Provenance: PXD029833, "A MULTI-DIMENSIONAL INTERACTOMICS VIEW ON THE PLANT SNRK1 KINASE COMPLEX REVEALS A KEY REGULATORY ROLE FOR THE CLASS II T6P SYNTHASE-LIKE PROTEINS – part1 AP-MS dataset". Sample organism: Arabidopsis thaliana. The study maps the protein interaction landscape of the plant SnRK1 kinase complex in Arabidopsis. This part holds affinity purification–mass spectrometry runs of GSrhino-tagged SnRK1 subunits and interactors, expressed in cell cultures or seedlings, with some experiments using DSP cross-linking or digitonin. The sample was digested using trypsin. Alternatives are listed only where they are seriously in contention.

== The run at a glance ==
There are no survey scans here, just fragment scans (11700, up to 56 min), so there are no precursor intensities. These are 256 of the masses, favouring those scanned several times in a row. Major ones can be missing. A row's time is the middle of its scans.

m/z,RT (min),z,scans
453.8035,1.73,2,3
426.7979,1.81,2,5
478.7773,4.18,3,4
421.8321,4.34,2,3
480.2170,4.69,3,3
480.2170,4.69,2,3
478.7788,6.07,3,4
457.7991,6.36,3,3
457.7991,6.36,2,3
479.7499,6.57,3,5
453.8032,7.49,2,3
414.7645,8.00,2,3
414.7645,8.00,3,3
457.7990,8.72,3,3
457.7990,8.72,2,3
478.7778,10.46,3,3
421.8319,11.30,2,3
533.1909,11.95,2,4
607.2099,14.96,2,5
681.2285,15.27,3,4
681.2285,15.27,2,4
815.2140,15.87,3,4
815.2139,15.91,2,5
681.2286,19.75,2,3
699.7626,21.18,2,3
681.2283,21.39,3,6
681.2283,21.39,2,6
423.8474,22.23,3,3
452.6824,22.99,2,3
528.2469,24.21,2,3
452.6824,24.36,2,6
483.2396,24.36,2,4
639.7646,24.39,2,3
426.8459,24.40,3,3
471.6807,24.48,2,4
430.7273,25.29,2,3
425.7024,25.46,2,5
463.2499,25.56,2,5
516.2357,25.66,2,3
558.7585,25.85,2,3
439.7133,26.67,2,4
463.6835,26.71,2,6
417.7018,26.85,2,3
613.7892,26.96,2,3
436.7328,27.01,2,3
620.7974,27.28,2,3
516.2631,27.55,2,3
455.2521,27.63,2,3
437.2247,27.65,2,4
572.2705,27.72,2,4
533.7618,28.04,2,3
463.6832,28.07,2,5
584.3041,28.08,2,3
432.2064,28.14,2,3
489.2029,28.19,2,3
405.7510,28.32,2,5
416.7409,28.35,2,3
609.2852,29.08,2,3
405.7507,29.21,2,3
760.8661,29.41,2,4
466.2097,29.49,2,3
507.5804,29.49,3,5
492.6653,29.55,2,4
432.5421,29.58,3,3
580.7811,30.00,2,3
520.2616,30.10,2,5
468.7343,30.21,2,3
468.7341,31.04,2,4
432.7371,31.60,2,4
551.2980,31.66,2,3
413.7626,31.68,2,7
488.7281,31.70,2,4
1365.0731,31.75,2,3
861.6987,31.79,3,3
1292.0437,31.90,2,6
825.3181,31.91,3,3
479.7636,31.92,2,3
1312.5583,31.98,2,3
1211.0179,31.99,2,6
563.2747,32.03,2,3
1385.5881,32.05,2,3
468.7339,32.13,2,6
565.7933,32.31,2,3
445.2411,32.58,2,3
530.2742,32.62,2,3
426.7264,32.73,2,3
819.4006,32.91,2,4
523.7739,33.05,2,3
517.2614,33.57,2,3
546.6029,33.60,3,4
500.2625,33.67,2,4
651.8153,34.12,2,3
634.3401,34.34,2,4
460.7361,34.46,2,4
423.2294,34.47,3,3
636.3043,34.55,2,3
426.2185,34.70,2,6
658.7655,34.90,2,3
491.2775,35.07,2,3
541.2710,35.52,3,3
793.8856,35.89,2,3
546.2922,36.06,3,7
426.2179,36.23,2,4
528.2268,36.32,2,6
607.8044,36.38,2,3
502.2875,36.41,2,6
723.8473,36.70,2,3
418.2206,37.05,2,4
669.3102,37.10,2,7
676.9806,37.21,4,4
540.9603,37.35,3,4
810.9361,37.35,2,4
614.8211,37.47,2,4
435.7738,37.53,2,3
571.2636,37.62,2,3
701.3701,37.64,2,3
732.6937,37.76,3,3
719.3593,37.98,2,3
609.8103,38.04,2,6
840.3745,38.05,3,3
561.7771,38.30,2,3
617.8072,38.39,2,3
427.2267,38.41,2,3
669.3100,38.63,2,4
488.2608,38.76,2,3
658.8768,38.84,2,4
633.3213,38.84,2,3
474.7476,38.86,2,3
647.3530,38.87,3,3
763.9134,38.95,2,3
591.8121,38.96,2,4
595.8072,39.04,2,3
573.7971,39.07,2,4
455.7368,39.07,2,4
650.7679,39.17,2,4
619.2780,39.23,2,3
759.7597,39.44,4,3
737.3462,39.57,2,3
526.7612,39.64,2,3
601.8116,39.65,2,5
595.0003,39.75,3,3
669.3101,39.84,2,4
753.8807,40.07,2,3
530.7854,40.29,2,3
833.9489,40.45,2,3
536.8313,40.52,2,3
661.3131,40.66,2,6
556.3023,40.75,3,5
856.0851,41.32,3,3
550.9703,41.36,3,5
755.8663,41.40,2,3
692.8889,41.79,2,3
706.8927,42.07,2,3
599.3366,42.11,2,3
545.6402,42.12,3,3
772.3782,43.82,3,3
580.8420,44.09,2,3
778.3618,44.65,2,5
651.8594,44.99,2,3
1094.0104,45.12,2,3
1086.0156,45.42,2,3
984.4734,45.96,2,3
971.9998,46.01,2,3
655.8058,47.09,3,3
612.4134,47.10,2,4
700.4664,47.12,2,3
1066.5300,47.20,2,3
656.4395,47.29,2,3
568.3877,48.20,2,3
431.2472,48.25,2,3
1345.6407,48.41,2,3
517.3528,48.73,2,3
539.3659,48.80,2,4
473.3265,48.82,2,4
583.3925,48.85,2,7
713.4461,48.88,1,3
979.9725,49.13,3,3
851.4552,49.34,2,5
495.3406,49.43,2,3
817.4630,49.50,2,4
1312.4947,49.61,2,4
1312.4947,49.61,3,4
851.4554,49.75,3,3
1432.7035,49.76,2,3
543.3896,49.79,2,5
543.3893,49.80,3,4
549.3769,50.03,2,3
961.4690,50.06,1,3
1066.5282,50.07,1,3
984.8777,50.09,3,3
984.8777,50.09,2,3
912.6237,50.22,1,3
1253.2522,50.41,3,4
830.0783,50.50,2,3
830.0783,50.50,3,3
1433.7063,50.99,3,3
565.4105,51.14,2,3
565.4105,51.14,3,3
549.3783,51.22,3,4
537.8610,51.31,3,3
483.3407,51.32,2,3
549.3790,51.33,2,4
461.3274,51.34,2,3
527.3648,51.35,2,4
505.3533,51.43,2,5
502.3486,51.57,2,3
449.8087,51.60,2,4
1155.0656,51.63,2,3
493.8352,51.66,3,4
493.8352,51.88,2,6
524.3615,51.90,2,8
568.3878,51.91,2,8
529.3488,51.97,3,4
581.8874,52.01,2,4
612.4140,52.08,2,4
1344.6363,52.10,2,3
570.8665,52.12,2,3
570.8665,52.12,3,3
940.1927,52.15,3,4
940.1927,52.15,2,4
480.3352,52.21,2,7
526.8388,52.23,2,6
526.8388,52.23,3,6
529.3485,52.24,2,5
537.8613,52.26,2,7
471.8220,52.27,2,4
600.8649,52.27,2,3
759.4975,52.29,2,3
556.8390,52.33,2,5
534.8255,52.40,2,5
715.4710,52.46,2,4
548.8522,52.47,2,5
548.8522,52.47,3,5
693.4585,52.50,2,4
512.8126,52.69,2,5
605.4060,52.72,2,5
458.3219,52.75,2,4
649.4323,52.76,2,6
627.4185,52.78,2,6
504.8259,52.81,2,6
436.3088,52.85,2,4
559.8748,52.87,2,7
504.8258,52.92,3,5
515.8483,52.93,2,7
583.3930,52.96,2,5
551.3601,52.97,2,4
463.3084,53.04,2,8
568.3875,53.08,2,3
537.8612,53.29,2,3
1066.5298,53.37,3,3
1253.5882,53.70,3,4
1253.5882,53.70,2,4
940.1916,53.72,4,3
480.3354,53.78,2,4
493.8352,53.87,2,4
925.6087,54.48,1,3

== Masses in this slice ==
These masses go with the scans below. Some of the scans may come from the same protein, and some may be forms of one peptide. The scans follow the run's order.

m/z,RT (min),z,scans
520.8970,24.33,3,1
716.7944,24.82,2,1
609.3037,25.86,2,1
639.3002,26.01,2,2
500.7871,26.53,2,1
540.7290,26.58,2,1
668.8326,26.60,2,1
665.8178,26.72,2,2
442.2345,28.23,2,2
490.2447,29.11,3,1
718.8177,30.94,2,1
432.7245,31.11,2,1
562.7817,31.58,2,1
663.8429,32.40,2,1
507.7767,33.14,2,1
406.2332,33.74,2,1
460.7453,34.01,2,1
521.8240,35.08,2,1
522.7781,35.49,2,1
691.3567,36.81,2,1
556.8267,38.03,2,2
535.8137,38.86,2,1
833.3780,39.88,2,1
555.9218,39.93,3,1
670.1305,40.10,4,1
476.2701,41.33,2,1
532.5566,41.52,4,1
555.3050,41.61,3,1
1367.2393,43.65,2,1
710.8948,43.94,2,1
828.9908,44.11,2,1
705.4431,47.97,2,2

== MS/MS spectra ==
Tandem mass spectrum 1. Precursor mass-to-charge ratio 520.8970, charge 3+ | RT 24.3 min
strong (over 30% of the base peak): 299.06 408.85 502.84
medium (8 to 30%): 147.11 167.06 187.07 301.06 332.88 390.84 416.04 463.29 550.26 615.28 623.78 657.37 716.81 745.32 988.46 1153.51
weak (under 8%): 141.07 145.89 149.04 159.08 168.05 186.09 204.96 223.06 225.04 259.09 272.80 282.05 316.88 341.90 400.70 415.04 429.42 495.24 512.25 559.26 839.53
Likeliest peptide: AGGEEETDDGHSTKK [0.99]
From: Nucleolar protein 56 (At1g56110, A0A178WNA8)
Matched peaks: y1 (147.11) | y4 (463.29) | y6 (657.37) | y9 (988.46) | y10++ (559.26) | y11++ (623.78) | y13++ (716.81) | y14++ (745.32) | b3 (186.09) | y10-H2O++ (550.26)

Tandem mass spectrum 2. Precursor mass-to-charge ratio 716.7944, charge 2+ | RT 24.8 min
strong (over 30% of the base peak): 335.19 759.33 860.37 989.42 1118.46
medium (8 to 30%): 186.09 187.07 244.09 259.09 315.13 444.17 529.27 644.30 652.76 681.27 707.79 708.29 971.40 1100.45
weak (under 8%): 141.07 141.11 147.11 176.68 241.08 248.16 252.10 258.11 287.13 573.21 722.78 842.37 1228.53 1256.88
Compared with scan 1, this peptide measures about 128.09 Da lighter. The peaks in common include scan 1's b3 and y1. Moved by the same mass, divided by the ion's charge: that scan's y4 to 335.19 (y3 here), y6 to 529.27 (y5 here), y9 to 860.37 (y8 here), y13++ to 652.76 (y12++ here), y14++ to 681.27 (y13++ here).
Likeliest peptide: AGGEEETDDGHSTK [0.99]
From: Nucleolar protein 56 (At1g56110, A0A178WNA8)
Matched peaks: y1 (147.11) | y2 (248.16) | y3 (335.19) | y5 (529.27) | y6 (644.30) | y7 (759.33) | y8 (860.37) | y9 (989.42) | y10 (1118.46) | y12++ (652.76) | y13++ (681.27) | b3 (186.09) | b4 (315.13) | b5 (444.17) | b6 (573.21) | y8-H2O (842.37) | y9-H2O (971.40) | y10-H2O (1100.45) | a4 (287.13) | parent-H2O++ (707.79) | parent-NH3++ (708.29) | int GE (187.07) | int EE-H2O (241.08) | int GGE (244.09) | int EE (259.09)

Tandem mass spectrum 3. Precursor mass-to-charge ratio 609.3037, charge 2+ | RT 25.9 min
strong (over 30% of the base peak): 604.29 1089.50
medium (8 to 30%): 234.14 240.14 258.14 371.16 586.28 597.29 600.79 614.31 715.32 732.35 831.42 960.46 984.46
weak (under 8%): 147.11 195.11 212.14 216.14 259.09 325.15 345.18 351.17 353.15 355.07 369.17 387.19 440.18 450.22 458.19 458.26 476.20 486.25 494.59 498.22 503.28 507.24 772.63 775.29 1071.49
Likeliest peptide: KEEVQPGSESK [0.99]
From: Mitochondrial import inner membrane translocase subunit TIM17-2 (TIM17-2, Q9SP35)
Matched peaks: y1 (147.11) | y2 (234.14) | y4 (450.22) | y5 (507.24) | y6 (604.29) | y7 (732.35) | y8 (831.42) | y9 (960.46) | y10 (1089.50) | b2 (258.14) | b3 (387.19) | b4 (486.25) | b5 (614.31) | b9 (984.46) | b10 (1071.49) | y2-H2O (216.14) | y3-H2O (345.18) | y6-H2O (586.28) | y7-NH3 (715.32) | b2-H2O (240.14) | b3-H2O (369.17) | b5-NH3 (597.29) | a4 (458.26) | parent-NH3++ (600.79) | int EE (259.09) | int PGSE (371.16)

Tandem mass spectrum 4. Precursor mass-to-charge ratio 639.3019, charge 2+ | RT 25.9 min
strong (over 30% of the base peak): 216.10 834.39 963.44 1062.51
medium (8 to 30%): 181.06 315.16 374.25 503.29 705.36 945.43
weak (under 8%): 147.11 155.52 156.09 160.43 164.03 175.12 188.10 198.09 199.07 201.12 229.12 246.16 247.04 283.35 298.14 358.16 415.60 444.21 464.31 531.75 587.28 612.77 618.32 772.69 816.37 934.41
Likeliest peptide: SQVEESDEARK [0.99]
From: Probable ADP-ribosylation factor GTPase-activating protein AGD8 (AGD8, Q8H100)
Matched peaks: y1 (147.11) | y3 (374.25) | y4 (503.29) | y5 (618.32) | y6 (705.36) | y7 (834.39) | y8 (963.44) | y9 (1062.51) | y9++ (531.75) | b2 (216.10) | b3 (315.16) | b4 (444.21) | y7-H2O (816.37) | y8-H2O (945.43) | b2-H2O (198.09) | b2-NH3 (199.07) | b3-NH3 (298.14) | a2 (188.10) | int VE-CO (201.12) | int VE (229.12) | int VEE (358.16)

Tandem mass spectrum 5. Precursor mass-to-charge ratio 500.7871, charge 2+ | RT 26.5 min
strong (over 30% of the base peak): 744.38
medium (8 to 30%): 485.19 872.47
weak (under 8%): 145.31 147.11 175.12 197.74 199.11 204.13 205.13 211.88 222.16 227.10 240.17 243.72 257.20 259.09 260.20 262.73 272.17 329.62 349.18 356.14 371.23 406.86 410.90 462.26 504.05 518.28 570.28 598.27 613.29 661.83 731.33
Likeliest peptide: KKPEEELK [0.99]
From: Midasin (MDN1, A0A1P8AUY4)
Matched peaks: y1 (147.11) | y2 (260.20) | y4 (518.28) | y6 (744.38) | y7 (872.47) | b2 (257.20) | y3-H2O (371.23) | b2-NH3 (240.17) | int PE-CO (199.11) | int PE (227.10) | int EE (259.09) | int PEE (356.14) | int PEEE (485.19) | int PEEEL (598.27)

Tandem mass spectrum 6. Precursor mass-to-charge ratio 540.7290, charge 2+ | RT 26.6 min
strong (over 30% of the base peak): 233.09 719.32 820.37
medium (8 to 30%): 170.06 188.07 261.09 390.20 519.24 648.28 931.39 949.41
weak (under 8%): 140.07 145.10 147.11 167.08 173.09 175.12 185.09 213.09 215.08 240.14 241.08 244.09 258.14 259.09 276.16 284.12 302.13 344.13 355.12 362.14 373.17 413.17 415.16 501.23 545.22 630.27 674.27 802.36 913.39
Likeliest peptide: METAEENEK [0.99]
From: Nucleolar protein 56 (At1g56110, A0A178WNA8)
Matched peaks: y1 (147.11) | y2 (276.16) | y3 (390.20) | y4 (519.24) | y5 (648.28) | y6 (719.32) | y7 (820.37) | y8 (949.41) | b2 (261.09) | b3 (362.14) | y2-H2O (258.14) | y3-NH3 (373.17) | y4-H2O (501.23) | y5-H2O (630.27) | y7-H2O (802.36) | y8-H2O (931.39) | b3-H2O (344.13) | a2 (233.09) | int TA-CO (145.10) | int TA (173.09) | int EE-H2O (241.08) | int EE (259.09) | int ETA-H2O (284.12) | int ETA (302.13)

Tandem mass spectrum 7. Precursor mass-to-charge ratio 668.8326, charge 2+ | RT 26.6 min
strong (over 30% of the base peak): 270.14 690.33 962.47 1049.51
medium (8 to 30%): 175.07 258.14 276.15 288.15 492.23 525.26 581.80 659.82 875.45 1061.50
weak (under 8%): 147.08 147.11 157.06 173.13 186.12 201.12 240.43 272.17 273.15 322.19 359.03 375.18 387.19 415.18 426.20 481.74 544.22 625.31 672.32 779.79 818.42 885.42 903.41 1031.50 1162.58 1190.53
Likeliest peptide: SSISSGKPTSEEK [0.99]
From: Nuclear pore complex protein NUP1 (NUP1, Q9CAF4)
Matched peaks: y1 (147.11) | y2 (276.15) | y4 (492.23) | y6 (690.33) | y7 (818.42) | y8 (875.45) | y9 (962.47) | y9++ (481.74) | y10 (1049.51) | y10++ (525.26) | y11 (1162.58) | y11++ (581.80) | y12++ (625.31) | b2 (175.07) | b3 (288.15) | b4 (375.18) | b11 (1061.50) | b12 (1190.53) | y2-H2O (258.14) | y3-H2O (387.19) | y6-H2O (672.32) | y10-H2O (1031.50) | b2-H2O (157.06) | b3-H2O (270.14) | a2 (147.08) | parent-H2O++ (659.82) | int SI-CO (173.13) | int GK (186.12) | int SI (201.12) | int SGK (273.15) | int PTSE (415.18) | int PTSEE (544.22)

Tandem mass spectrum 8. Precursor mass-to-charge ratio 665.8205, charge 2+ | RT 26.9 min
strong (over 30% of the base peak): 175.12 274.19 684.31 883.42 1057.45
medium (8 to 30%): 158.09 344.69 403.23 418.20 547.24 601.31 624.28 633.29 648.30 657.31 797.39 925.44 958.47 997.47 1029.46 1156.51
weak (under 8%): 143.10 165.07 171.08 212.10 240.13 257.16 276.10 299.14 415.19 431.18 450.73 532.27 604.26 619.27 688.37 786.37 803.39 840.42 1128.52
Likeliest peptide: STQNPDREEVR [0.99]
From: Protein disulfide isomerase pTAC5, chloroplastic (PTAC5, A1A6M1)
Matched peaks: y1 (175.12) | y2 (274.19) | y3 (403.23) | y4 (532.27) | y5 (688.37) | y5++ (344.69) | y6 (803.39) | y7++ (450.73) | b4 (431.18) | b9 (1057.45) | b10 (1156.51) | y1-NH3 (158.09) | y2-NH3 (257.16) | y6-NH3 (786.37) | y7-NH3 (883.42) | y8-NH3 (997.47) | b2-H2O (171.08) | b3-H2O (299.14) | a9 (1029.46) | a10 (1128.52) | parent-NH3++ (657.31) | int NP (212.10) | int REE (415.19)

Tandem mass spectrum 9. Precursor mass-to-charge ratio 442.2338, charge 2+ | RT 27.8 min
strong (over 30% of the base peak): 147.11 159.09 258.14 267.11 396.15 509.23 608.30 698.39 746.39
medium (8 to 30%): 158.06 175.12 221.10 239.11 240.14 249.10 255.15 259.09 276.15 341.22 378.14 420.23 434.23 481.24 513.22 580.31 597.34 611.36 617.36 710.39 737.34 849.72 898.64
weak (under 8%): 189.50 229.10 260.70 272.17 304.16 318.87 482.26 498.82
Likeliest peptide: HEELVEK [0.90]
From: Pentatricopeptide repeat-containing protein At1g20300, mitochondrial (At1g20300, Q9LN22)
Matched peaks: y1 (147.11) | y2 (276.15) | y6 (746.39) | b2 (267.11) | b3 (396.15) | b4 (509.23) | b5 (608.30) | b6 (737.34) | y2-H2O (258.14) | b2-H2O (249.10) | b3-H2O (378.14) | a2 (239.11) | a4 (481.24) | a5 (580.31) | int EE (259.09)

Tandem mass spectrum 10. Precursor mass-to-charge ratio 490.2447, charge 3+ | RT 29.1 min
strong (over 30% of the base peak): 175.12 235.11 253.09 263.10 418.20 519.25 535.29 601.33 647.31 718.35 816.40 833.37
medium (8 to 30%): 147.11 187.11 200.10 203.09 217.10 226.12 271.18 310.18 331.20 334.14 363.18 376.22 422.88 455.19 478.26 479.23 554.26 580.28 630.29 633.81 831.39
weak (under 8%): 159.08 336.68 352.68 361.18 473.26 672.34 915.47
Likeliest peptide: TTHDVVGSHGPAYK [0.99]
From: a variant or close relative of Cleavage and polyadenylation specificity factor subunit 2 (CPSF100, Q9LKF9)
Matched peaks: y1 (147.11) | y2 (310.18) | y4 (478.26) | y5 (535.29) | y6 (672.34) | y6++ (336.68) | y8 (816.40) | y9 (915.47) | y12++ (633.81) | y12+++ (422.88) | b4 (455.19) | b5 (554.26) | b12++ (580.28) | int GPA (226.12) | int HGPA (363.18)

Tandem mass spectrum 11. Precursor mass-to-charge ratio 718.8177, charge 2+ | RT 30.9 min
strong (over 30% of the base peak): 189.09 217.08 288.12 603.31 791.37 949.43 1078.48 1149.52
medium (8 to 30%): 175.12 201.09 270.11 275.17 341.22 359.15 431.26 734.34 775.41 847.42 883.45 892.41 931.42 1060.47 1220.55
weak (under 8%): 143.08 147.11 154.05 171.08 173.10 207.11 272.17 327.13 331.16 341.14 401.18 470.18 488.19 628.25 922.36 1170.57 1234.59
Likeliest peptide: SEAAEGTGMGDGVGAK [0.99]
From: Midasin (MDN1, A0A1P8AUY4)
Matched peaks: y1 (147.11) | y3 (275.17) | y5 (431.26) | y7 (603.31) | y8 (734.34) | y9 (791.37) | y10 (892.41) | y11 (949.43) | y12 (1078.48) | y13 (1149.52) | y14 (1220.55) | b2 (217.08) | b3 (288.12) | b4 (359.15) | b5 (488.19) | y11-H2O (931.42) | y12-H2O (1060.47) | b3-H2O (270.11) | b4-H2O (341.14) | b5-H2O (470.18) | b7-H2O (628.25) | a2 (189.09) | int AA (143.08) | int EA (201.09)

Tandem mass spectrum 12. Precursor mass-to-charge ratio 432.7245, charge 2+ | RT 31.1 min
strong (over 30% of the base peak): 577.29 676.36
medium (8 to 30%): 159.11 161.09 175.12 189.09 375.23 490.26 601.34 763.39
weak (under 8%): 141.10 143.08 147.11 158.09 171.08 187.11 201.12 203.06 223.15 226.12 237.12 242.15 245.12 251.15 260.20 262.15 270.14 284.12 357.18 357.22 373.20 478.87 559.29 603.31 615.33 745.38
Likeliest peptide: TSVSDLSR [0.99]
From: Nucleolar protein 56 (At1g56110, A0A178WNA8)
Matched peaks: y1 (175.12) | y2 (262.15) | y3 (375.23) | y4 (490.26) | y5 (577.29) | y6 (676.36) | y7 (763.39) | b2 (189.09) | y1-NH3 (158.09) | y2-NH3 (245.12) | y4-NH3++ (237.12) | y7-H2O (745.38) | b2-H2O (171.08) | b3-H2O (270.14) | b4-H2O (357.18) | a2 (161.09) | int SV-CO (159.11) | int SV (187.11) | int LS (201.12) | int SD (203.06)

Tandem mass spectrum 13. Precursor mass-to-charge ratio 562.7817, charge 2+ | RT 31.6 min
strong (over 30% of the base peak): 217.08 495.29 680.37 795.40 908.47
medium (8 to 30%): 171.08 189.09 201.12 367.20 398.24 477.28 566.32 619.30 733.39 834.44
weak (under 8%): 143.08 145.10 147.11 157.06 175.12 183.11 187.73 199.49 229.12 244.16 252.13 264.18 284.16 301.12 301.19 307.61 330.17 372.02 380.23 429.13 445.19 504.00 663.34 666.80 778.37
Likeliest peptide: TDLDNAPPGPK [0.99]
From: Cleavage and polyadenylation specificity factor subunit 2 (CPSF100, Q9LKF9)
Matched peaks: y1 (147.11) | y2 (244.16) | y3 (301.19) | y4 (398.24) | y5 (495.29) | y6 (566.32) | y7 (680.37) | y8 (795.40) | y9 (908.47) | b2 (217.08) | b3 (330.17) | b4 (445.19) | y3-NH3 (284.16) | y7-NH3 (663.34) | y8-NH3 (778.37) | a2 (189.09) | int DL-CO (201.12) | int DL (229.12) | int PPG (252.13) | int DNA (301.12)

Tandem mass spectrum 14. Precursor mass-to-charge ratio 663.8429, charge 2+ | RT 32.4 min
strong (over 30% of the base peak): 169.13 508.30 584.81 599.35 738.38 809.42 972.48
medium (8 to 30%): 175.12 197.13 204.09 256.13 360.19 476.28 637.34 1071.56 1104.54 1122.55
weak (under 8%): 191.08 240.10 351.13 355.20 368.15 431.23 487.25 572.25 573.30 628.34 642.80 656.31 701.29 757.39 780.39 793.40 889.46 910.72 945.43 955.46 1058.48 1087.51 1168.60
Likeliest peptide: SAPVYATEPVHR [0.99]
From: Cleavage and polyadenylation specificity factor subunit 2 (CPSF100, Q9LKF9)
Matched peaks: y1 (175.12) | y4 (508.30) | y5 (637.34) | y6 (738.38) | y7 (809.42) | y8 (972.48) | y9 (1071.56) | y10 (1168.60) | y10++ (584.81) | b3 (256.13) | b4 (355.20) | y8-NH3 (955.46) | int PV-CO (169.13) | int PV (197.13) | int PVY (360.19) | int APVY (431.23)

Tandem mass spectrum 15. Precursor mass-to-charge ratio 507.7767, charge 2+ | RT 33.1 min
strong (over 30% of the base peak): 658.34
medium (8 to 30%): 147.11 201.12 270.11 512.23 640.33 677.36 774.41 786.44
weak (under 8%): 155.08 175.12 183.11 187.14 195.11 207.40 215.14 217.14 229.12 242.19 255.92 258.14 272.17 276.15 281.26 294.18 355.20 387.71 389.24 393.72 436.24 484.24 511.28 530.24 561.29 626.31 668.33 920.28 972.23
Likeliest peptide: DLKPGDLEK [0.99]
From: Nucleolar protein 56 (At1g56110, A0A178WNA8)
Matched peaks: y1 (147.11) | y2 (276.15) | y3 (389.24) | y5 (561.29) | y6 (658.34) | y7 (786.44) | y7++ (393.72) | b2 (229.12) | b5 (511.28) | b6 (626.31) | y2-H2O (258.14) | y6-H2O (640.33) | a2 (201.12) | int PG (155.08) | int LK (242.19) | int PGD (270.11) | int PGDLE (512.23)

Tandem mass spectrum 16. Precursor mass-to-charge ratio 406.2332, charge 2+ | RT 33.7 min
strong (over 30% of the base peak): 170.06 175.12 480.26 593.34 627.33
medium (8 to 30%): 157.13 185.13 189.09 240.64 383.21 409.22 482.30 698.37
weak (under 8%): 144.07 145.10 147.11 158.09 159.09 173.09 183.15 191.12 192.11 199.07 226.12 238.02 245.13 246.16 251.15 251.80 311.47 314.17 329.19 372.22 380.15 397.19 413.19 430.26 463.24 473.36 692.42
Likeliest peptide: IAFPHAR [0.99]
From: Chloroplastic ATP-dependent Clp protease proteolytic subunit 1 (clpP1, P56772)
Matched peaks: y1 (175.12) | y2 (246.16) | y3 (383.21) | y4 (480.26) | y4++ (240.64) | y5 (627.33) | y5++ (314.17) | y6 (698.37) | b2 (185.13) | y1-NH3 (158.09) | y4-NH3 (463.24) | a2 (157.13) | int FP (245.13)

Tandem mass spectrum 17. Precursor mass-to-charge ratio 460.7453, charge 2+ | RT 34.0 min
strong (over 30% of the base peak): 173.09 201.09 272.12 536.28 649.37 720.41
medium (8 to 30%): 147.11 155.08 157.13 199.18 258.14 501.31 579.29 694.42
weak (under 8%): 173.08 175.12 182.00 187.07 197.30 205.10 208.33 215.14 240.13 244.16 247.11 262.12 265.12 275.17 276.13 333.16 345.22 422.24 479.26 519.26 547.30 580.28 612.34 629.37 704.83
Likeliest peptide: AEAIGGFQK [0.99]
From: Midasin (MDN1, A0A1P8AUY4)
Matched peaks: y1 (147.11) | y2 (275.17) | y3 (422.24) | y4 (479.26) | y4++ (240.13) | y5 (536.28) | y6 (649.37) | y7 (720.41) | b2 (201.09) | b3 (272.12) | y2-NH3 (258.14) | y5-NH3 (519.26) | a2 (173.09) | int GF (205.10) | int GGF (262.12) | int FQ (276.13) | int GFQ (333.16)

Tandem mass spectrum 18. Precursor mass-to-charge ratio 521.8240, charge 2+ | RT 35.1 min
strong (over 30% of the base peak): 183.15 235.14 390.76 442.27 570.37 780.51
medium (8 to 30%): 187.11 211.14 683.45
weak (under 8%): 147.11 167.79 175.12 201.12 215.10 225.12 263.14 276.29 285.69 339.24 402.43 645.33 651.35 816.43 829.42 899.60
Likeliest peptide: YVPIKPIGR [0.99]
From: Mitogen-activated protein kinase 7 (MPK7, Q39027) (or a close relative)
Matched peaks: y1 (175.12) | y4 (442.27) | y5 (570.37) | y5++ (285.69) | y6 (683.45) | y7 (780.51) | y7++ (390.76) | b2 (263.14) | a2 (235.14) | int PI-CO (183.15) | int PI (211.14)

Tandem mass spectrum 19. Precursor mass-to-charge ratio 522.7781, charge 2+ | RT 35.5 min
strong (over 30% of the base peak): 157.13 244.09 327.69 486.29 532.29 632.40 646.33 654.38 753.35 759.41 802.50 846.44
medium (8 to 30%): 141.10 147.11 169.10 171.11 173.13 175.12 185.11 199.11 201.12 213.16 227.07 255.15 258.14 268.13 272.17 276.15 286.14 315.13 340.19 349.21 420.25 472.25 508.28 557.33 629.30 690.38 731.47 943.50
Likeliest peptide: TPSINPYPR [0.99]
From: Midasin (MDN1, A0A1P8AUY4)
Matched peaks: y1 (175.12) | y2 (272.17) | y4 (532.29) | y5 (646.33) | y6 (759.41) | y7 (846.44) | y8 (943.50) | y8++ (472.25) | b2 (199.11) | b3 (286.14) | y2-NH3 (255.15) | y5-NH3 (629.30) | b3-H2O (268.13) | a2 (171.11) | a3 (258.14) | int SI-CO (173.13) | int SI (201.12)

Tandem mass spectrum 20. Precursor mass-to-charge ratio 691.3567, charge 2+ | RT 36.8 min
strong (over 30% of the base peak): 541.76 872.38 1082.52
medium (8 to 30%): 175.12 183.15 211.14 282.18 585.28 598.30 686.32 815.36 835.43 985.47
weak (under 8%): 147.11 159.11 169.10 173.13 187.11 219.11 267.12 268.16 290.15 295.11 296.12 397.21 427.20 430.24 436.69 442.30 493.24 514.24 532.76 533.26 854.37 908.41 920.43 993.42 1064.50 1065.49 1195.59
Likeliest peptide: VSLPLGETASHDR [0.99]
From: Midasin (MDN1, A0A1P8AUY4)
Matched peaks: y1 (175.12) | y2 (290.15) | y3 (427.20) | y4 (514.24) | y5 (585.28) | y6 (686.32) | y7 (815.36) | y8 (872.38) | y8++ (436.69) | y9 (985.47) | y9++ (493.24) | y10 (1082.52) | y10++ (541.76) | y11++ (598.30) | b2 (187.11) | y8-H2O (854.37) | y10-NH3 (1065.49) | y10-H2O++ (532.76) | b2-H2O (169.10) | b3-H2O (282.18) | int LP-CO (183.15) | int LP (211.14) | int PLG (268.16) | int PLGE (397.21)

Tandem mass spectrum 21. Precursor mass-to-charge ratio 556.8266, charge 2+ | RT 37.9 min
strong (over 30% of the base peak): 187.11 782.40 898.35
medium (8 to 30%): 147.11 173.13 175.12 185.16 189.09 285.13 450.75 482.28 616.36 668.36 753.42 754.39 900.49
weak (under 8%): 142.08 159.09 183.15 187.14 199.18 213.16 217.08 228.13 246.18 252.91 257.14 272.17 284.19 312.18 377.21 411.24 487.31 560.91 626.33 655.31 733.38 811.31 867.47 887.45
Likeliest peptide: LVFHEGALVK [0.99]
From: Midasin (MDN1, A0A1P8AUY4)
Matched peaks: y1 (147.11) | y2 (246.18) | y5 (487.31) | y6 (616.36) | y7 (753.42) | y7++ (377.21) | y8 (900.49) | y8++ (450.75) | b2 (213.16) | b5 (626.33) | b7 (754.39) | b8 (867.47) | a2 (185.16)

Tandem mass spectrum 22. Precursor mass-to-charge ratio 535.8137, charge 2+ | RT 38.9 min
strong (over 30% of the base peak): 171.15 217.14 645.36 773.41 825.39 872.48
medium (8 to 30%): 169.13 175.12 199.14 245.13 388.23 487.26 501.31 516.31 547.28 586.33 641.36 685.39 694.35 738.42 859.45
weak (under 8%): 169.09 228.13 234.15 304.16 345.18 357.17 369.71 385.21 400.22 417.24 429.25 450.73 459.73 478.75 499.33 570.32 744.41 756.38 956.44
Likeliest peptide: VVVQEVLER [0.99]
From: Midasin (MDN1, A0A1P8AUY4)
Matched peaks: y1 (175.12) | y2 (304.16) | y3 (417.24) | y4 (516.31) | y5 (645.36) | y6 (773.41) | y7 (872.48) | b2 (199.14) | y3-NH3 (400.22) | y6-NH3 (756.38) | a2 (171.15) | int VQ (228.13) | int VQE (357.17)

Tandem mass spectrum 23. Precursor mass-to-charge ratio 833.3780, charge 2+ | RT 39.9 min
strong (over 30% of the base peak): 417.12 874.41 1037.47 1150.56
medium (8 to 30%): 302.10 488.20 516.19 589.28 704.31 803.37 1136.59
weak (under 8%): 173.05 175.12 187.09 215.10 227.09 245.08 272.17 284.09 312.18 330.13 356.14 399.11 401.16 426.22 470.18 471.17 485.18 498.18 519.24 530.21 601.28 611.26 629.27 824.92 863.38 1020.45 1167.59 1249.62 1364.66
Likeliest peptide: DGEDVIYAVDYNHR [0.99]
From: Cleavage and polyadenylation specificity factor subunit 2 (CPSF100, Q9LKF9)
Matched peaks: y1 (175.12) | y2 (312.18) | y3 (426.22) | y4 (589.28) | y5 (704.31) | y6 (803.37) | y7 (874.41) | y8 (1037.47) | y8++ (519.24) | y9 (1150.56) | y10 (1249.62) | y11 (1364.66) | b2 (173.05) | b3 (302.10) | b4 (417.12) | b5 (516.19) | b6 (629.27) | b8 (863.38) | y8-NH3 (1020.45) | b3-H2O (284.09) | b4-H2O (399.11) | b5-H2O (498.18) | b6-H2O (611.26) | a5 (488.20) | a6 (601.28) | int DV (215.10) | int ED (245.08) | int GEDV (401.16)

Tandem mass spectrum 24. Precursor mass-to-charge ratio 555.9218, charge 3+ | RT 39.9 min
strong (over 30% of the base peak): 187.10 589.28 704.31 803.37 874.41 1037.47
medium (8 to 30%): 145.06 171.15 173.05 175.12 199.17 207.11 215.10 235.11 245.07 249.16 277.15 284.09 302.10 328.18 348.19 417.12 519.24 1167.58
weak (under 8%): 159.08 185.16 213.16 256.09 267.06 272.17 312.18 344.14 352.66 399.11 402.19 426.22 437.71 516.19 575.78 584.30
Same neutral mass as scan 23, at another charge and at about the same time. Shared peaks include that scan's y2, y3, y4, y5, y6, y7, y8 and y8++.
Likeliest peptide: DGEDVIYAVDYNHR [0.99]
From: Cleavage and polyadenylation specificity factor subunit 2 (CPSF100, Q9LKF9)
Matched peaks: y1 (175.12) | y2 (312.18) | y3 (426.22) | y4 (589.28) | y5 (704.31) | y5++ (352.66) | y6 (803.37) | y6++ (402.19) | y7 (874.41) | y7++ (437.71) | y8 (1037.47) | y8++ (519.24) | y9++ (575.78) | b2 (173.05) | b3 (302.10) | b4 (417.12) | b5 (516.19) | y5-NH3++ (344.14) | b3-H2O (284.09) | b4-H2O (399.11) | a2 (145.06) | int VI-CO (185.16) | int YA-CO (207.11) | int VI (213.16) | int DV (215.10) | int YA (235.11) | int ED (245.07) | int IY-CO (249.16) | int IY (277.15) | int DVI (328.18) | int IYA (348.19)

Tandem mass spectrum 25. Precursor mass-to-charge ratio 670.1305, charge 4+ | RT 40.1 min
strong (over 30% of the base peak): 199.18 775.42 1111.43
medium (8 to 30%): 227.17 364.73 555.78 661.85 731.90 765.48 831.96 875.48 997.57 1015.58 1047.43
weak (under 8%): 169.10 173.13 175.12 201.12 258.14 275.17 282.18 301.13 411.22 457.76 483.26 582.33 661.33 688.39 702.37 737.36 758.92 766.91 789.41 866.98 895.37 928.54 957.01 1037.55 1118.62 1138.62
Likeliest peptide: LLKPALEYSLSSTRPPQTLVAHQK [0.90]
From: Midasin (MDN1, A0A1P8AUY4)
Matched peaks: y2 (275.17) | y4 (483.26) | y5 (582.33) | y10 (1118.62) | y12++ (688.39) | y13++ (731.90) | y14++ (775.42) | y15++ (831.96) | y16++ (875.48) | y17++ (957.01) | b2 (227.17) | b7 (765.48) | b8 (928.54) | b9 (1015.58) | y2-NH3 (258.14) | y14-NH3++ (766.91) | b9-H2O (997.57) | a2 (199.18) | int PA (169.10) | int SL-CO (173.13) | int SL (201.12) | int PAL (282.18) | int PALE (411.22)

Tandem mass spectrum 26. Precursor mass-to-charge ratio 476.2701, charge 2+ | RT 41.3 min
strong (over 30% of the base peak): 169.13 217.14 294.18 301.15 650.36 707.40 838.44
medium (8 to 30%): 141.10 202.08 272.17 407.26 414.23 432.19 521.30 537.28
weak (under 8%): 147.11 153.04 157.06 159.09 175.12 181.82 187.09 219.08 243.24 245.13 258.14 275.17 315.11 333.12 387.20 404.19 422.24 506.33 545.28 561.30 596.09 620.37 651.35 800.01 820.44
Likeliest peptide: LMSNVIFK [0.99]
From: Cleavage and polyadenylation specificity factor subunit 2 (CPSF100, Q9LKF9)
Matched peaks: y1 (147.11) | y2 (294.18) | y3 (407.26) | y4 (506.33) | y5 (620.37) | y6 (707.40) | y7 (838.44) | b2 (245.13) | b5 (545.28) | y7-H2O (820.44) | a2 (217.14) | int SN (202.08) | int MS (219.08) | int SNV (301.15) | int MSN-H2O (315.11) | int MSN (333.12) | int SNVI (414.23) | int MSNV (432.19)

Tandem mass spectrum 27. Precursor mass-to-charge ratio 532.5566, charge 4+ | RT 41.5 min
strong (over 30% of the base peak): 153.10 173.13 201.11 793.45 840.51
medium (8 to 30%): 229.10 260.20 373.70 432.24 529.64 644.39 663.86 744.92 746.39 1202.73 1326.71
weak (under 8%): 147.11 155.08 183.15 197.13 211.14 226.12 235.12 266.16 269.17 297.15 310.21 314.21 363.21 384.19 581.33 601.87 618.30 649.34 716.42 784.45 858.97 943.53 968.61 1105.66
Likeliest peptide: SLLPMPGAASPHKPVLVGDLK [0.99]
From: Cleavage and polyadenylation specificity factor subunit 2 (CPSF100, Q9LKF9)
Matched peaks: y1 (147.11) | y2 (260.20) | y4 (432.24) | y5++ (266.16) | y6 (644.39) | y8 (840.51) | y9 (968.61) | y10 (1105.66) | y11 (1202.73) | y11++ (601.87) | y14++ (716.42) | y15++ (744.92) | y16++ (793.45) | y17++ (858.97) | b3 (314.21) | y16-H2O++ (784.45) | a2 (173.13) | int PG (155.08) | int LP-CO (183.15) | int PV (197.13) | int LP (211.14) | int PGA (226.12) | int PM (229.10) | int PH (235.12) | int PGAA (297.15) | int PVL (310.21) | int PHK (363.21) | int PGAAS (384.19) | int PVLVGD (581.33)

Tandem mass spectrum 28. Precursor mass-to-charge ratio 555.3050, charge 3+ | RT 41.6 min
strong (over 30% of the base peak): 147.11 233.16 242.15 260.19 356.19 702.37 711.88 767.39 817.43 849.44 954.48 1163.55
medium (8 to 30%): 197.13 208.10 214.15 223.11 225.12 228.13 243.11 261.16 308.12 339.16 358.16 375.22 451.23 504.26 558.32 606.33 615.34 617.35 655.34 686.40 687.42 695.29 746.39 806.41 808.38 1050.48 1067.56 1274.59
Likeliest peptide: LQINQIHAEIEDLK [0.99]
From: hypothetical protein (AT9943_LOCUS20436, A0A7G2FBA7)
Matched peaks: y1 (147.11) | y2 (260.19) | y3 (375.22) | y4 (504.26) | y5 (617.35) | y6 (746.39) | y7 (817.43) | y8 (954.48) | y9 (1067.56) | y11++ (655.34) | y12++ (711.88) | b2 (242.15) | y13-NH3++ (767.39) | b2-NH3 (225.12) | a2 (214.15) | int IN (228.13) | int NQ (243.11) | int QIN (356.19) | int IED (358.16) | int IHAE (451.23)

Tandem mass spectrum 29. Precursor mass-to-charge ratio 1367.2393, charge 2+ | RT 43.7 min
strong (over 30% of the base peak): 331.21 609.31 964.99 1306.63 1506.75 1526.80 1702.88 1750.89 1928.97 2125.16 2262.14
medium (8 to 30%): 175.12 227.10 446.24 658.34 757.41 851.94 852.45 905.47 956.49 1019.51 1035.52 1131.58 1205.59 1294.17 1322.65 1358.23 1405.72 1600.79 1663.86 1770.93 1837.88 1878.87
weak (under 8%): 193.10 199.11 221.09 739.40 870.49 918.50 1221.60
Likeliest peptide: VASTIDAVLLSHPDTLHIGALPYAMK [0.90]
From: Cleavage and polyadenylation specificity factor subunit 2 (CPSF100, Q9LKF9)
Matched peaks: y5 (609.31) | y14 (1526.80) | y15 (1663.86) | y16 (1750.89) | b7 (658.34) | b8 (757.41) | b9 (870.49) | b17 (1770.93) | b21 (2125.16) | b25++ (1294.17) | b8-H2O (739.40) | parent-H2O++ (1358.23)

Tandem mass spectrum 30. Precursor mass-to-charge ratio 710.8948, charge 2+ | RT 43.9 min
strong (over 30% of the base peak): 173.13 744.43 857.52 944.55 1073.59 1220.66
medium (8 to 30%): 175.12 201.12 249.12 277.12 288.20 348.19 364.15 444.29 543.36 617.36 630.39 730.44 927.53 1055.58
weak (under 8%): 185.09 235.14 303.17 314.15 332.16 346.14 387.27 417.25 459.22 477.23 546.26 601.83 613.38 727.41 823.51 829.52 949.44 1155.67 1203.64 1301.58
Likeliest peptide: SLFESLNSVGVLR [0.99]
From: Midasin (MDN1, A0A1P8AUY4)
Matched peaks: y1 (175.12) | y2 (288.20) | y3 (387.27) | y4 (444.29) | y5 (543.36) | y6 (630.39) | y7 (744.43) | y8 (857.52) | y9 (944.55) | y10 (1073.59) | y11 (1220.66) | b2 (201.12) | b3 (348.19) | b4 (477.23) | y7-NH3 (727.41) | y9-NH3 (927.53) | y10-H2O (1055.58) | y11-NH3 (1203.64) | y11-H2O++ (601.83) | b4-H2O (459.22) | b5-H2O (546.26) | a2 (173.13) | int FE-CO (249.12) | int FE (277.12) | int FES-H2O (346.14) | int FES (364.15)

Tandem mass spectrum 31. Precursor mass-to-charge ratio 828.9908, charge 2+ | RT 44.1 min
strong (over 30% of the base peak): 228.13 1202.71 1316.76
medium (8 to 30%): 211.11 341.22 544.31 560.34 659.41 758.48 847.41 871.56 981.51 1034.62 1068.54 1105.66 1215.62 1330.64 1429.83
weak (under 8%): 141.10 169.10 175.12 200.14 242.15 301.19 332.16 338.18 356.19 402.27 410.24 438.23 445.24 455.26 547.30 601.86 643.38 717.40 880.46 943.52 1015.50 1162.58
Likeliest peptide: VQLNPAYLVVGTAAIK [0.99]
From: Midasin (MDN1, A0A1P8AUY4)
Matched peaks: y4 (402.27) | y6 (560.34) | y7 (659.41) | y8 (758.48) | y9 (871.56) | y10 (1034.62) | y11 (1105.66) | y12 (1202.71) | y12++ (601.86) | y13 (1316.76) | y14 (1429.83) | b2 (228.13) | b3 (341.22) | b4 (455.26) | b2-NH3 (211.11) | b4-NH3 (438.23) | a2 (200.14) | int PA-CO (141.10) | int PA (169.10) | int QL (242.15) | int PAY (332.16) | int QLN (356.19) | int PAYL (445.24) | int PAYLV (544.31) | int PAYLVV (643.38)

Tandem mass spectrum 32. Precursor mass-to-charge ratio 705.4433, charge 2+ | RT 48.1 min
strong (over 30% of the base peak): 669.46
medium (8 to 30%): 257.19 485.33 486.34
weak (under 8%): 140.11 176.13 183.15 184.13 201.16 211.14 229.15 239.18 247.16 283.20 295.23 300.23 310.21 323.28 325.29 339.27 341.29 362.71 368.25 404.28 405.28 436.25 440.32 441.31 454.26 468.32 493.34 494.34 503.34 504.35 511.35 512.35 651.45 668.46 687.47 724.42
Likeliest peptide: not identified

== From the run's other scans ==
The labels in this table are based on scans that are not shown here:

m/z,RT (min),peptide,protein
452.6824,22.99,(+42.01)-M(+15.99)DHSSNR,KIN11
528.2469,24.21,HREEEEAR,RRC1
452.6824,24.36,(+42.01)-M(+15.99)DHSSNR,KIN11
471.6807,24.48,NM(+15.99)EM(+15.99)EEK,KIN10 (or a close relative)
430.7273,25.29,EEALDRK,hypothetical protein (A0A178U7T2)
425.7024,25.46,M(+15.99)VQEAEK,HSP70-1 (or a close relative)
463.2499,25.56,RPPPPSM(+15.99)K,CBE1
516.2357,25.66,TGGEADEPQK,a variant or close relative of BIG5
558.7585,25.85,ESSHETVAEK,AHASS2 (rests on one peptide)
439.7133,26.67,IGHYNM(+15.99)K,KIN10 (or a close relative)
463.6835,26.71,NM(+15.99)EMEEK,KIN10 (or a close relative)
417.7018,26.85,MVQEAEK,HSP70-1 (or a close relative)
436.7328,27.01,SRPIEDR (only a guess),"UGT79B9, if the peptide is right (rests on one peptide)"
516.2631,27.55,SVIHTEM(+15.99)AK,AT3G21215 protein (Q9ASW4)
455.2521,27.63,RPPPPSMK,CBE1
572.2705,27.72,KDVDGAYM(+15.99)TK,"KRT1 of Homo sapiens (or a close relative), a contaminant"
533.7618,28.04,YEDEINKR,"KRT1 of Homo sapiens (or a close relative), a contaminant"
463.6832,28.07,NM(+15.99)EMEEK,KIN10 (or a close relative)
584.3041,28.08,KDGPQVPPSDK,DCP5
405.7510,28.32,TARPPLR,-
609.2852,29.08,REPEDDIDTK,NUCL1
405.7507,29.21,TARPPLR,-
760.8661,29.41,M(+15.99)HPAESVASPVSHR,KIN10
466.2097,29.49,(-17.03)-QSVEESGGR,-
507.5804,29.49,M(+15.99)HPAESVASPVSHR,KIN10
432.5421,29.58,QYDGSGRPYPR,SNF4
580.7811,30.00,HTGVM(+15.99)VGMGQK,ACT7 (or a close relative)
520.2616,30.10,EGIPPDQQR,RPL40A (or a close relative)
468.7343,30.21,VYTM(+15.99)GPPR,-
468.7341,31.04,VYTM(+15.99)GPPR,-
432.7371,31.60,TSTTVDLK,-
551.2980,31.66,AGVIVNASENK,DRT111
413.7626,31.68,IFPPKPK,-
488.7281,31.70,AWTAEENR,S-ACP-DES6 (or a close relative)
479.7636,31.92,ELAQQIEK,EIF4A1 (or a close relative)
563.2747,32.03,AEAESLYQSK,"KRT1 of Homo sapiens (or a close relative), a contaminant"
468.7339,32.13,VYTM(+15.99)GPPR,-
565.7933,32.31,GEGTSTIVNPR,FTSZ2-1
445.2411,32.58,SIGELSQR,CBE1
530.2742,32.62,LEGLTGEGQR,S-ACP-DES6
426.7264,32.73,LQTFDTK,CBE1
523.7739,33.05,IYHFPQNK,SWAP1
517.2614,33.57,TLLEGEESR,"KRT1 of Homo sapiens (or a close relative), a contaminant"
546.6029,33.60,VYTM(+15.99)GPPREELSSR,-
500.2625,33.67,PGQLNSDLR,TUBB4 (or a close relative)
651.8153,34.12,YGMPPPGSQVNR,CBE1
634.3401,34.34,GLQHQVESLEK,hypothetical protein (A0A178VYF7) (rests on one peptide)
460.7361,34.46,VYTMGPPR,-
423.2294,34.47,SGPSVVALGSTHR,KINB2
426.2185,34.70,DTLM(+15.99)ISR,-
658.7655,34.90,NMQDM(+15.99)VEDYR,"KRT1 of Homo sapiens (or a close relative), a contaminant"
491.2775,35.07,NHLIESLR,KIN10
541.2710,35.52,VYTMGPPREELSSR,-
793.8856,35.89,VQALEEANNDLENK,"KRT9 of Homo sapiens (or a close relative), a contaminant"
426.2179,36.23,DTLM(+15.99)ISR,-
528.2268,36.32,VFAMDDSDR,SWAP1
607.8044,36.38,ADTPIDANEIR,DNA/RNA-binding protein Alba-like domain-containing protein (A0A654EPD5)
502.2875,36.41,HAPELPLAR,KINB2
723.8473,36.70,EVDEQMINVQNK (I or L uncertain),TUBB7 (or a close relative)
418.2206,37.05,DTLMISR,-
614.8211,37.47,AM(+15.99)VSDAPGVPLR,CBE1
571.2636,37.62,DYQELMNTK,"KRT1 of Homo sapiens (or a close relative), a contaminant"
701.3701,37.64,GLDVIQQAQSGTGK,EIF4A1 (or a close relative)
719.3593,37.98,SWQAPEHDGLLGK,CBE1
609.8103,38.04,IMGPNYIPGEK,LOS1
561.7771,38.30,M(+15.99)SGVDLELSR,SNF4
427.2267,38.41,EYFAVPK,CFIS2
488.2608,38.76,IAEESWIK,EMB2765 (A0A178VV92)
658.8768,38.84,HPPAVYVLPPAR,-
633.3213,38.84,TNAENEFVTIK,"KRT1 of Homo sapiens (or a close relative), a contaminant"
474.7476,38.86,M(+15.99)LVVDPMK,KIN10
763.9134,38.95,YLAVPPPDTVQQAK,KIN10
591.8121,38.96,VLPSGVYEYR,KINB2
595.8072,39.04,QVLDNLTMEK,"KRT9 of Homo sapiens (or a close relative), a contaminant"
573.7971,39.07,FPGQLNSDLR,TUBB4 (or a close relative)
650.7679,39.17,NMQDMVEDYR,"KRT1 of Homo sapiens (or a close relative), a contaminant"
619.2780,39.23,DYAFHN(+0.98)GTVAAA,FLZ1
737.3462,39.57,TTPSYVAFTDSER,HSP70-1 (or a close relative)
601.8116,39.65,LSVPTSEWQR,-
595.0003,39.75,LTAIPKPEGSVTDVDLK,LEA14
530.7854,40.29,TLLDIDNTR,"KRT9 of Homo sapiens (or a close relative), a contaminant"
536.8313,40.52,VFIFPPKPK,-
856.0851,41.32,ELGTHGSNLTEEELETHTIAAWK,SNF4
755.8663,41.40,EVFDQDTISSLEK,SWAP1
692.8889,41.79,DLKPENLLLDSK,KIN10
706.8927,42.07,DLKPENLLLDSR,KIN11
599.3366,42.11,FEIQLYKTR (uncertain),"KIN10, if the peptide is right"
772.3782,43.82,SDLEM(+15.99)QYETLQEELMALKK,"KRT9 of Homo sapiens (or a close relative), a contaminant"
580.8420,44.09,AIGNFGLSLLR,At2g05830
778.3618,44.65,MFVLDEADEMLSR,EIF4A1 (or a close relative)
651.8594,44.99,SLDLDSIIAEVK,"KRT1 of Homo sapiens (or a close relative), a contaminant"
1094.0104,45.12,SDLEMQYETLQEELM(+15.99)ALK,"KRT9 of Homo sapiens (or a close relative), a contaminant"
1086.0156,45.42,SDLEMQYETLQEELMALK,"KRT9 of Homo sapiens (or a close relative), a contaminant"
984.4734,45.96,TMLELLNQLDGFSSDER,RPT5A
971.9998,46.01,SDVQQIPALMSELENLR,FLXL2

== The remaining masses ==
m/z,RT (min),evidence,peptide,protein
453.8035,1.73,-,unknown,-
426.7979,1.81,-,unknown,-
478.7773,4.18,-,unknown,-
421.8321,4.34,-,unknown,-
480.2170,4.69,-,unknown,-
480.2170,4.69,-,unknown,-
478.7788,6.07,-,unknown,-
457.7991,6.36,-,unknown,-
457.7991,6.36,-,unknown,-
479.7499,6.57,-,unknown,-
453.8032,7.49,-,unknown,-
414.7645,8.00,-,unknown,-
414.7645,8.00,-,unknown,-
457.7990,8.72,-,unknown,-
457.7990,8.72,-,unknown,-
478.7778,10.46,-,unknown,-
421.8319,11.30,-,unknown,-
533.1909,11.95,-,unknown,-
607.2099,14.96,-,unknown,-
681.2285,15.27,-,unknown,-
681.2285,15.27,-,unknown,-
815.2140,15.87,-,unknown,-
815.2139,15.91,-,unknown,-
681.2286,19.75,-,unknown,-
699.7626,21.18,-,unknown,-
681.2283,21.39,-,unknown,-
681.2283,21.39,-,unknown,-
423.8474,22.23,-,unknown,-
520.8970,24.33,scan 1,AGGEEETDDGHSTKK,Nucleolar protein 56 (A0A178WNA8)
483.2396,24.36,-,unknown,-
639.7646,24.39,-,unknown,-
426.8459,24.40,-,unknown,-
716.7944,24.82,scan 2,AGGEEETDDGHSTK,Nucleolar protein 56 (A0A178WNA8)
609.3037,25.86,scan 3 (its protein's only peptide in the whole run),KEEVQPGSESK,TIM17-2 (rests on one peptide)
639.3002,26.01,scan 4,SQVEESDEARK,AGD8
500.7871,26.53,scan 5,KKPEEELK,MDN1
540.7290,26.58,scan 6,METAEENEK,Nucleolar protein 56 (A0A178WNA8)
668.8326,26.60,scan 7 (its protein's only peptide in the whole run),SSISSGKPTSEEK,NUP1 (rests on one peptide)
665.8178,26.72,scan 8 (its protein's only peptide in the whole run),STQNPDREEVR,PTAC5 (rests on one peptide)
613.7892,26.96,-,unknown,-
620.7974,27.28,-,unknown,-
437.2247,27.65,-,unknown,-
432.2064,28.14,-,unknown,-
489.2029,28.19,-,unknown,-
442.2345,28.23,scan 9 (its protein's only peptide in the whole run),HEELVEK,At1g20300 (rests on one peptide)
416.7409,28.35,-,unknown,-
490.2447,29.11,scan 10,TTHDVVGSHGPAYK,a variant or close relative of CPSF100
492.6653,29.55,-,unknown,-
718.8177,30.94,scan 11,SEAAEGTGMGDGVGAK,MDN1
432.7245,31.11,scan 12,TSVSDLSR,Nucleolar protein 56 (A0A178WNA8)
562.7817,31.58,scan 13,TDLDNAPPGPK,CPSF100
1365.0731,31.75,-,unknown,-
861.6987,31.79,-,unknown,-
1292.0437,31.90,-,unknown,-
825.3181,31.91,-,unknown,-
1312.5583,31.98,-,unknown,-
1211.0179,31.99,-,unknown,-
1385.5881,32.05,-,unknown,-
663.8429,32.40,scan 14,SAPVYATEPVHR,CPSF100
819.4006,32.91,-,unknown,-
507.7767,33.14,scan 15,DLKPGDLEK,Nucleolar protein 56 (A0A178WNA8)
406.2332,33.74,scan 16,IAFPHAR,clpP1
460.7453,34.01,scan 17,AEAIGGFQK,MDN1
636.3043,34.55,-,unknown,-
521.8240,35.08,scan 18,YVPIKPIGR,MPK7 (or a close relative)
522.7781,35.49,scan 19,TPSINPYPR,MDN1
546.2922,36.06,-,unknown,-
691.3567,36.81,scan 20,VSLPLGETASHDR,MDN1
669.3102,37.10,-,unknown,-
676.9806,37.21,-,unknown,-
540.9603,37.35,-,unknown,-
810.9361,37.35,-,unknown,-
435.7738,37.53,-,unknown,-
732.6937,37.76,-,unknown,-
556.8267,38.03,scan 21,LVFHEGALVK,MDN1
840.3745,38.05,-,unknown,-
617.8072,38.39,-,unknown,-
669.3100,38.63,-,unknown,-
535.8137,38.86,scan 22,VVVQEVLER,MDN1
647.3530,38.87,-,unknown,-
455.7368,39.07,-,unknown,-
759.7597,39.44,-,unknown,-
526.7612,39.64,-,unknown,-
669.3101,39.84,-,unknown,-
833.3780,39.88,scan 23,DGEDVIYAVDYNHR,CPSF100
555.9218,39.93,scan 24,DGEDVIYAVDYNHR,CPSF100
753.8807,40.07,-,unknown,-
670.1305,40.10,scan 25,LLKPALEYSLSSTRPPQTLVAHQK,MDN1
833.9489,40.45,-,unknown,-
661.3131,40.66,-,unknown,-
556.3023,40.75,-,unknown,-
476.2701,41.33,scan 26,LMSNVIFK,CPSF100
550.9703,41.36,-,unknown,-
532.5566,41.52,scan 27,SLLPMPGAASPHKPVLVGDLK,CPSF100
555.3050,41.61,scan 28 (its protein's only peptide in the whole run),LQINQIHAEIEDLK,hypothetical protein (A0A7G2FBA7) (rests on one peptide)
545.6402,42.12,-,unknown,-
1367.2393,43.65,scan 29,VASTIDAVLLSHPDTLHIGALPYAMK,CPSF100
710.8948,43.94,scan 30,SLFESLNSVGVLR,MDN1
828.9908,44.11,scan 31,VQLNPAYLVVGTAAIK,MDN1
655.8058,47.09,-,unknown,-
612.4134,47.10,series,"probably a PEG-type polymer or detergent, in a series 44.026 Da apart in neutral mass",-
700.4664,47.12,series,"probably a PEG-type polymer or detergent, in a series 44.026 Da apart in neutral mass",-
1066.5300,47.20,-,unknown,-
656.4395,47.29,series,"probably a PEG-type polymer or detergent, in a series 44.026 Da apart in neutral mass",-
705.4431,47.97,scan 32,unknown,-
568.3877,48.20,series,"probably a PEG-type polymer or detergent, in a series 44.026 Da apart in neutral mass",-
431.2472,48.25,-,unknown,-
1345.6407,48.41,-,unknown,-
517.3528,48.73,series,"probably a PEG-type polymer or detergent, in a series 44.026 Da apart in neutral mass",-
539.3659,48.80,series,"probably a PEG-type polymer or detergent, in a series 44.026 Da apart in neutral mass",-
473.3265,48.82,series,"probably a PEG-type polymer or detergent, in a series 44.026 Da apart in neutral mass",-
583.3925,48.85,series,"probably a PEG-type polymer or detergent, in a series 44.026 Da apart in neutral mass",-
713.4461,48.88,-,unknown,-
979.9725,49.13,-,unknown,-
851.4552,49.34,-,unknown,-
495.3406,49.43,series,"probably a PEG-type polymer or detergent, in a series 44.026 Da apart in neutral mass",-
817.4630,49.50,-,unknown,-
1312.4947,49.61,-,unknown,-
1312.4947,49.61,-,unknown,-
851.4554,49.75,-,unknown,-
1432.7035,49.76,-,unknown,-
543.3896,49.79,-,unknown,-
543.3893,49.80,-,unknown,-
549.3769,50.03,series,"probably a PEG-type polymer or detergent, in a series 44.026 Da apart in neutral mass",-
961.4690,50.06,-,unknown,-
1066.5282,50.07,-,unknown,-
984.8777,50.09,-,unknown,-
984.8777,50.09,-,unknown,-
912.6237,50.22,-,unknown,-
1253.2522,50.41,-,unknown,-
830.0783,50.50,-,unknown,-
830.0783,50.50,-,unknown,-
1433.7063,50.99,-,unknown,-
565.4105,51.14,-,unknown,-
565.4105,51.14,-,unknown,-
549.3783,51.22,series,"probably a PEG-type polymer or detergent, in a series 44.026 Da apart in neutral mass",-
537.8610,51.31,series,"probably a PEG-type polymer or detergent, in a series 44.026 Da apart in neutral mass",-
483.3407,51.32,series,"probably a PEG-type polymer or detergent, in a series 44.026 Da apart in neutral mass",-
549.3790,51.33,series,"probably a PEG-type polymer or detergent, in a series 44.026 Da apart in neutral mass",-
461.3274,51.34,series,"probably a PEG-type polymer or detergent, in a series 44.026 Da apart in neutral mass",-
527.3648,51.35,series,"probably a PEG-type polymer or detergent, in a series 44.026 Da apart in neutral mass",-
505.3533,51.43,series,"probably a PEG-type polymer or detergent, in a series 44.026 Da apart in neutral mass",-
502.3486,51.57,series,"probably a PEG-type polymer or detergent, in a series 44.026 Da apart in neutral mass",-
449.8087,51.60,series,"probably a PEG-type polymer or detergent, in a series 44.026 Da apart in neutral mass",-
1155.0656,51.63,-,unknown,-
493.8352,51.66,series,"probably a PEG-type polymer or detergent, in a series 44.026 Da apart in neutral mass",-
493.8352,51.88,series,"probably a PEG-type polymer or detergent, in a series 44.026 Da apart in neutral mass",-
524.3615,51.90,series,"probably a PEG-type polymer or detergent, in a series 44.026 Da apart in neutral mass",-
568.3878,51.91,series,"probably a PEG-type polymer or detergent, in a series 44.026 Da apart in neutral mass",-
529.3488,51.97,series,"probably a PEG-type polymer or detergent, in a series 44.026 Da apart in neutral mass",-
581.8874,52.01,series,"probably a PEG-type polymer or detergent, in a series 44.026 Da apart in neutral mass",-
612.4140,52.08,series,"probably a PEG-type polymer or detergent, in a series 44.026 Da apart in neutral mass",-
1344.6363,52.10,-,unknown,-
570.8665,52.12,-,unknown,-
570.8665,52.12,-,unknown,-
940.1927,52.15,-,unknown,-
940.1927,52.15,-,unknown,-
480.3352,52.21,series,"probably a PEG-type polymer or detergent, in a series 44.026 Da apart in neutral mass",-
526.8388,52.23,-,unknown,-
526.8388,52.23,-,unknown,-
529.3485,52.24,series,"probably a PEG-type polymer or detergent, in a series 44.026 Da apart in neutral mass",-
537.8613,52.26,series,"probably a PEG-type polymer or detergent, in a series 44.026 Da apart in neutral mass",-
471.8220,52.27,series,"probably a PEG-type polymer or detergent, in a series 44.026 Da apart in neutral mass",-
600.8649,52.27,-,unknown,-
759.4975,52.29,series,"probably a PEG-type polymer or detergent, in a series 44.026 Da apart in neutral mass",-
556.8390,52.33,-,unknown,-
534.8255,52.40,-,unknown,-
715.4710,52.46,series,"probably a PEG-type polymer or detergent, in a series 44.026 Da apart in neutral mass",-
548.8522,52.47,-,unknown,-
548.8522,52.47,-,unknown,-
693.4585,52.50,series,"probably a PEG-type polymer or detergent, in a series 44.026 Da apart in neutral mass",-
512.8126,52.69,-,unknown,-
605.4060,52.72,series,"probably a PEG-type polymer or detergent, in a series 44.026 Da apart in neutral mass",-
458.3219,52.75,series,"probably a PEG-type polymer or detergent, in a series 44.026 Da apart in neutral mass",-
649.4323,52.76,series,"probably a PEG-type polymer or detergent, in a series 44.026 Da apart in neutral mass",-
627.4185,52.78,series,"probably a PEG-type polymer or detergent, in a series 44.026 Da apart in neutral mass",-
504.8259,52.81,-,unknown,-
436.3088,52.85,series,"probably a PEG-type polymer or detergent, in a series 44.026 Da apart in neutral mass",-
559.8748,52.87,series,"probably a PEG-type polymer or detergent, in a series 44.026 Da apart in neutral mass",-
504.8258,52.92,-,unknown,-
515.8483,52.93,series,"probably a PEG-type polymer or detergent, in a series 44.026 Da apart in neutral mass",-
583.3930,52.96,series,"probably a PEG-type polymer or detergent, in a series 44.026 Da apart in neutral mass",-
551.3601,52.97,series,"probably a PEG-type polymer or detergent, in a series 44.026 Da apart in neutral mass",-
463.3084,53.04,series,"probably a PEG-type polymer or detergent, in a series 44.026 Da apart in neutral mass",-
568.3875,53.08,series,"probably a PEG-type polymer or detergent, in a series 44.026 Da apart in neutral mass",-
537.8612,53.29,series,"probably a PEG-type polymer or detergent, in a series 44.026 Da apart in neutral mass",-
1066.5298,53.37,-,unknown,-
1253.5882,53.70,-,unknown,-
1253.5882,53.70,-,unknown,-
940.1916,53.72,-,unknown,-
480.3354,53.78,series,"probably a PEG-type polymer or detergent, in a series 44.026 Da apart in neutral mass",-
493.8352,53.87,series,"probably a PEG-type polymer or detergent, in a series 44.026 Da apart in neutral mass",-
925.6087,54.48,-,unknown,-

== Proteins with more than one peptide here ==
- Scans 1, 2, 6, 12 and 15: 5 peptides of Nucleolar protein 56 (At1g56110, A0A178WNA8). These scans cover residues 33-40, 138-146, 480-488 and 499-513 of its 522 residues.
- Scans 5, 11, 17, 19, 20, 21, 22, 25, 30 and 31: 10 peptides of Midasin (MDN1, A0A1P8AUY4). These scans cover residues 632-644, 795-802, 986-994, 1126-1135, 1307-1315, 2031-2055, 2674-2686, 2984-3007 and 4550-4565 of its 5400 residues.
- Scans 10, 13, 14, 23, 24, 26, 27 and 29: 7 peptides of Cleavage and polyadenylation specificity factor subunit 2 (CPSF100, Q9LKF9) or of its close relatives.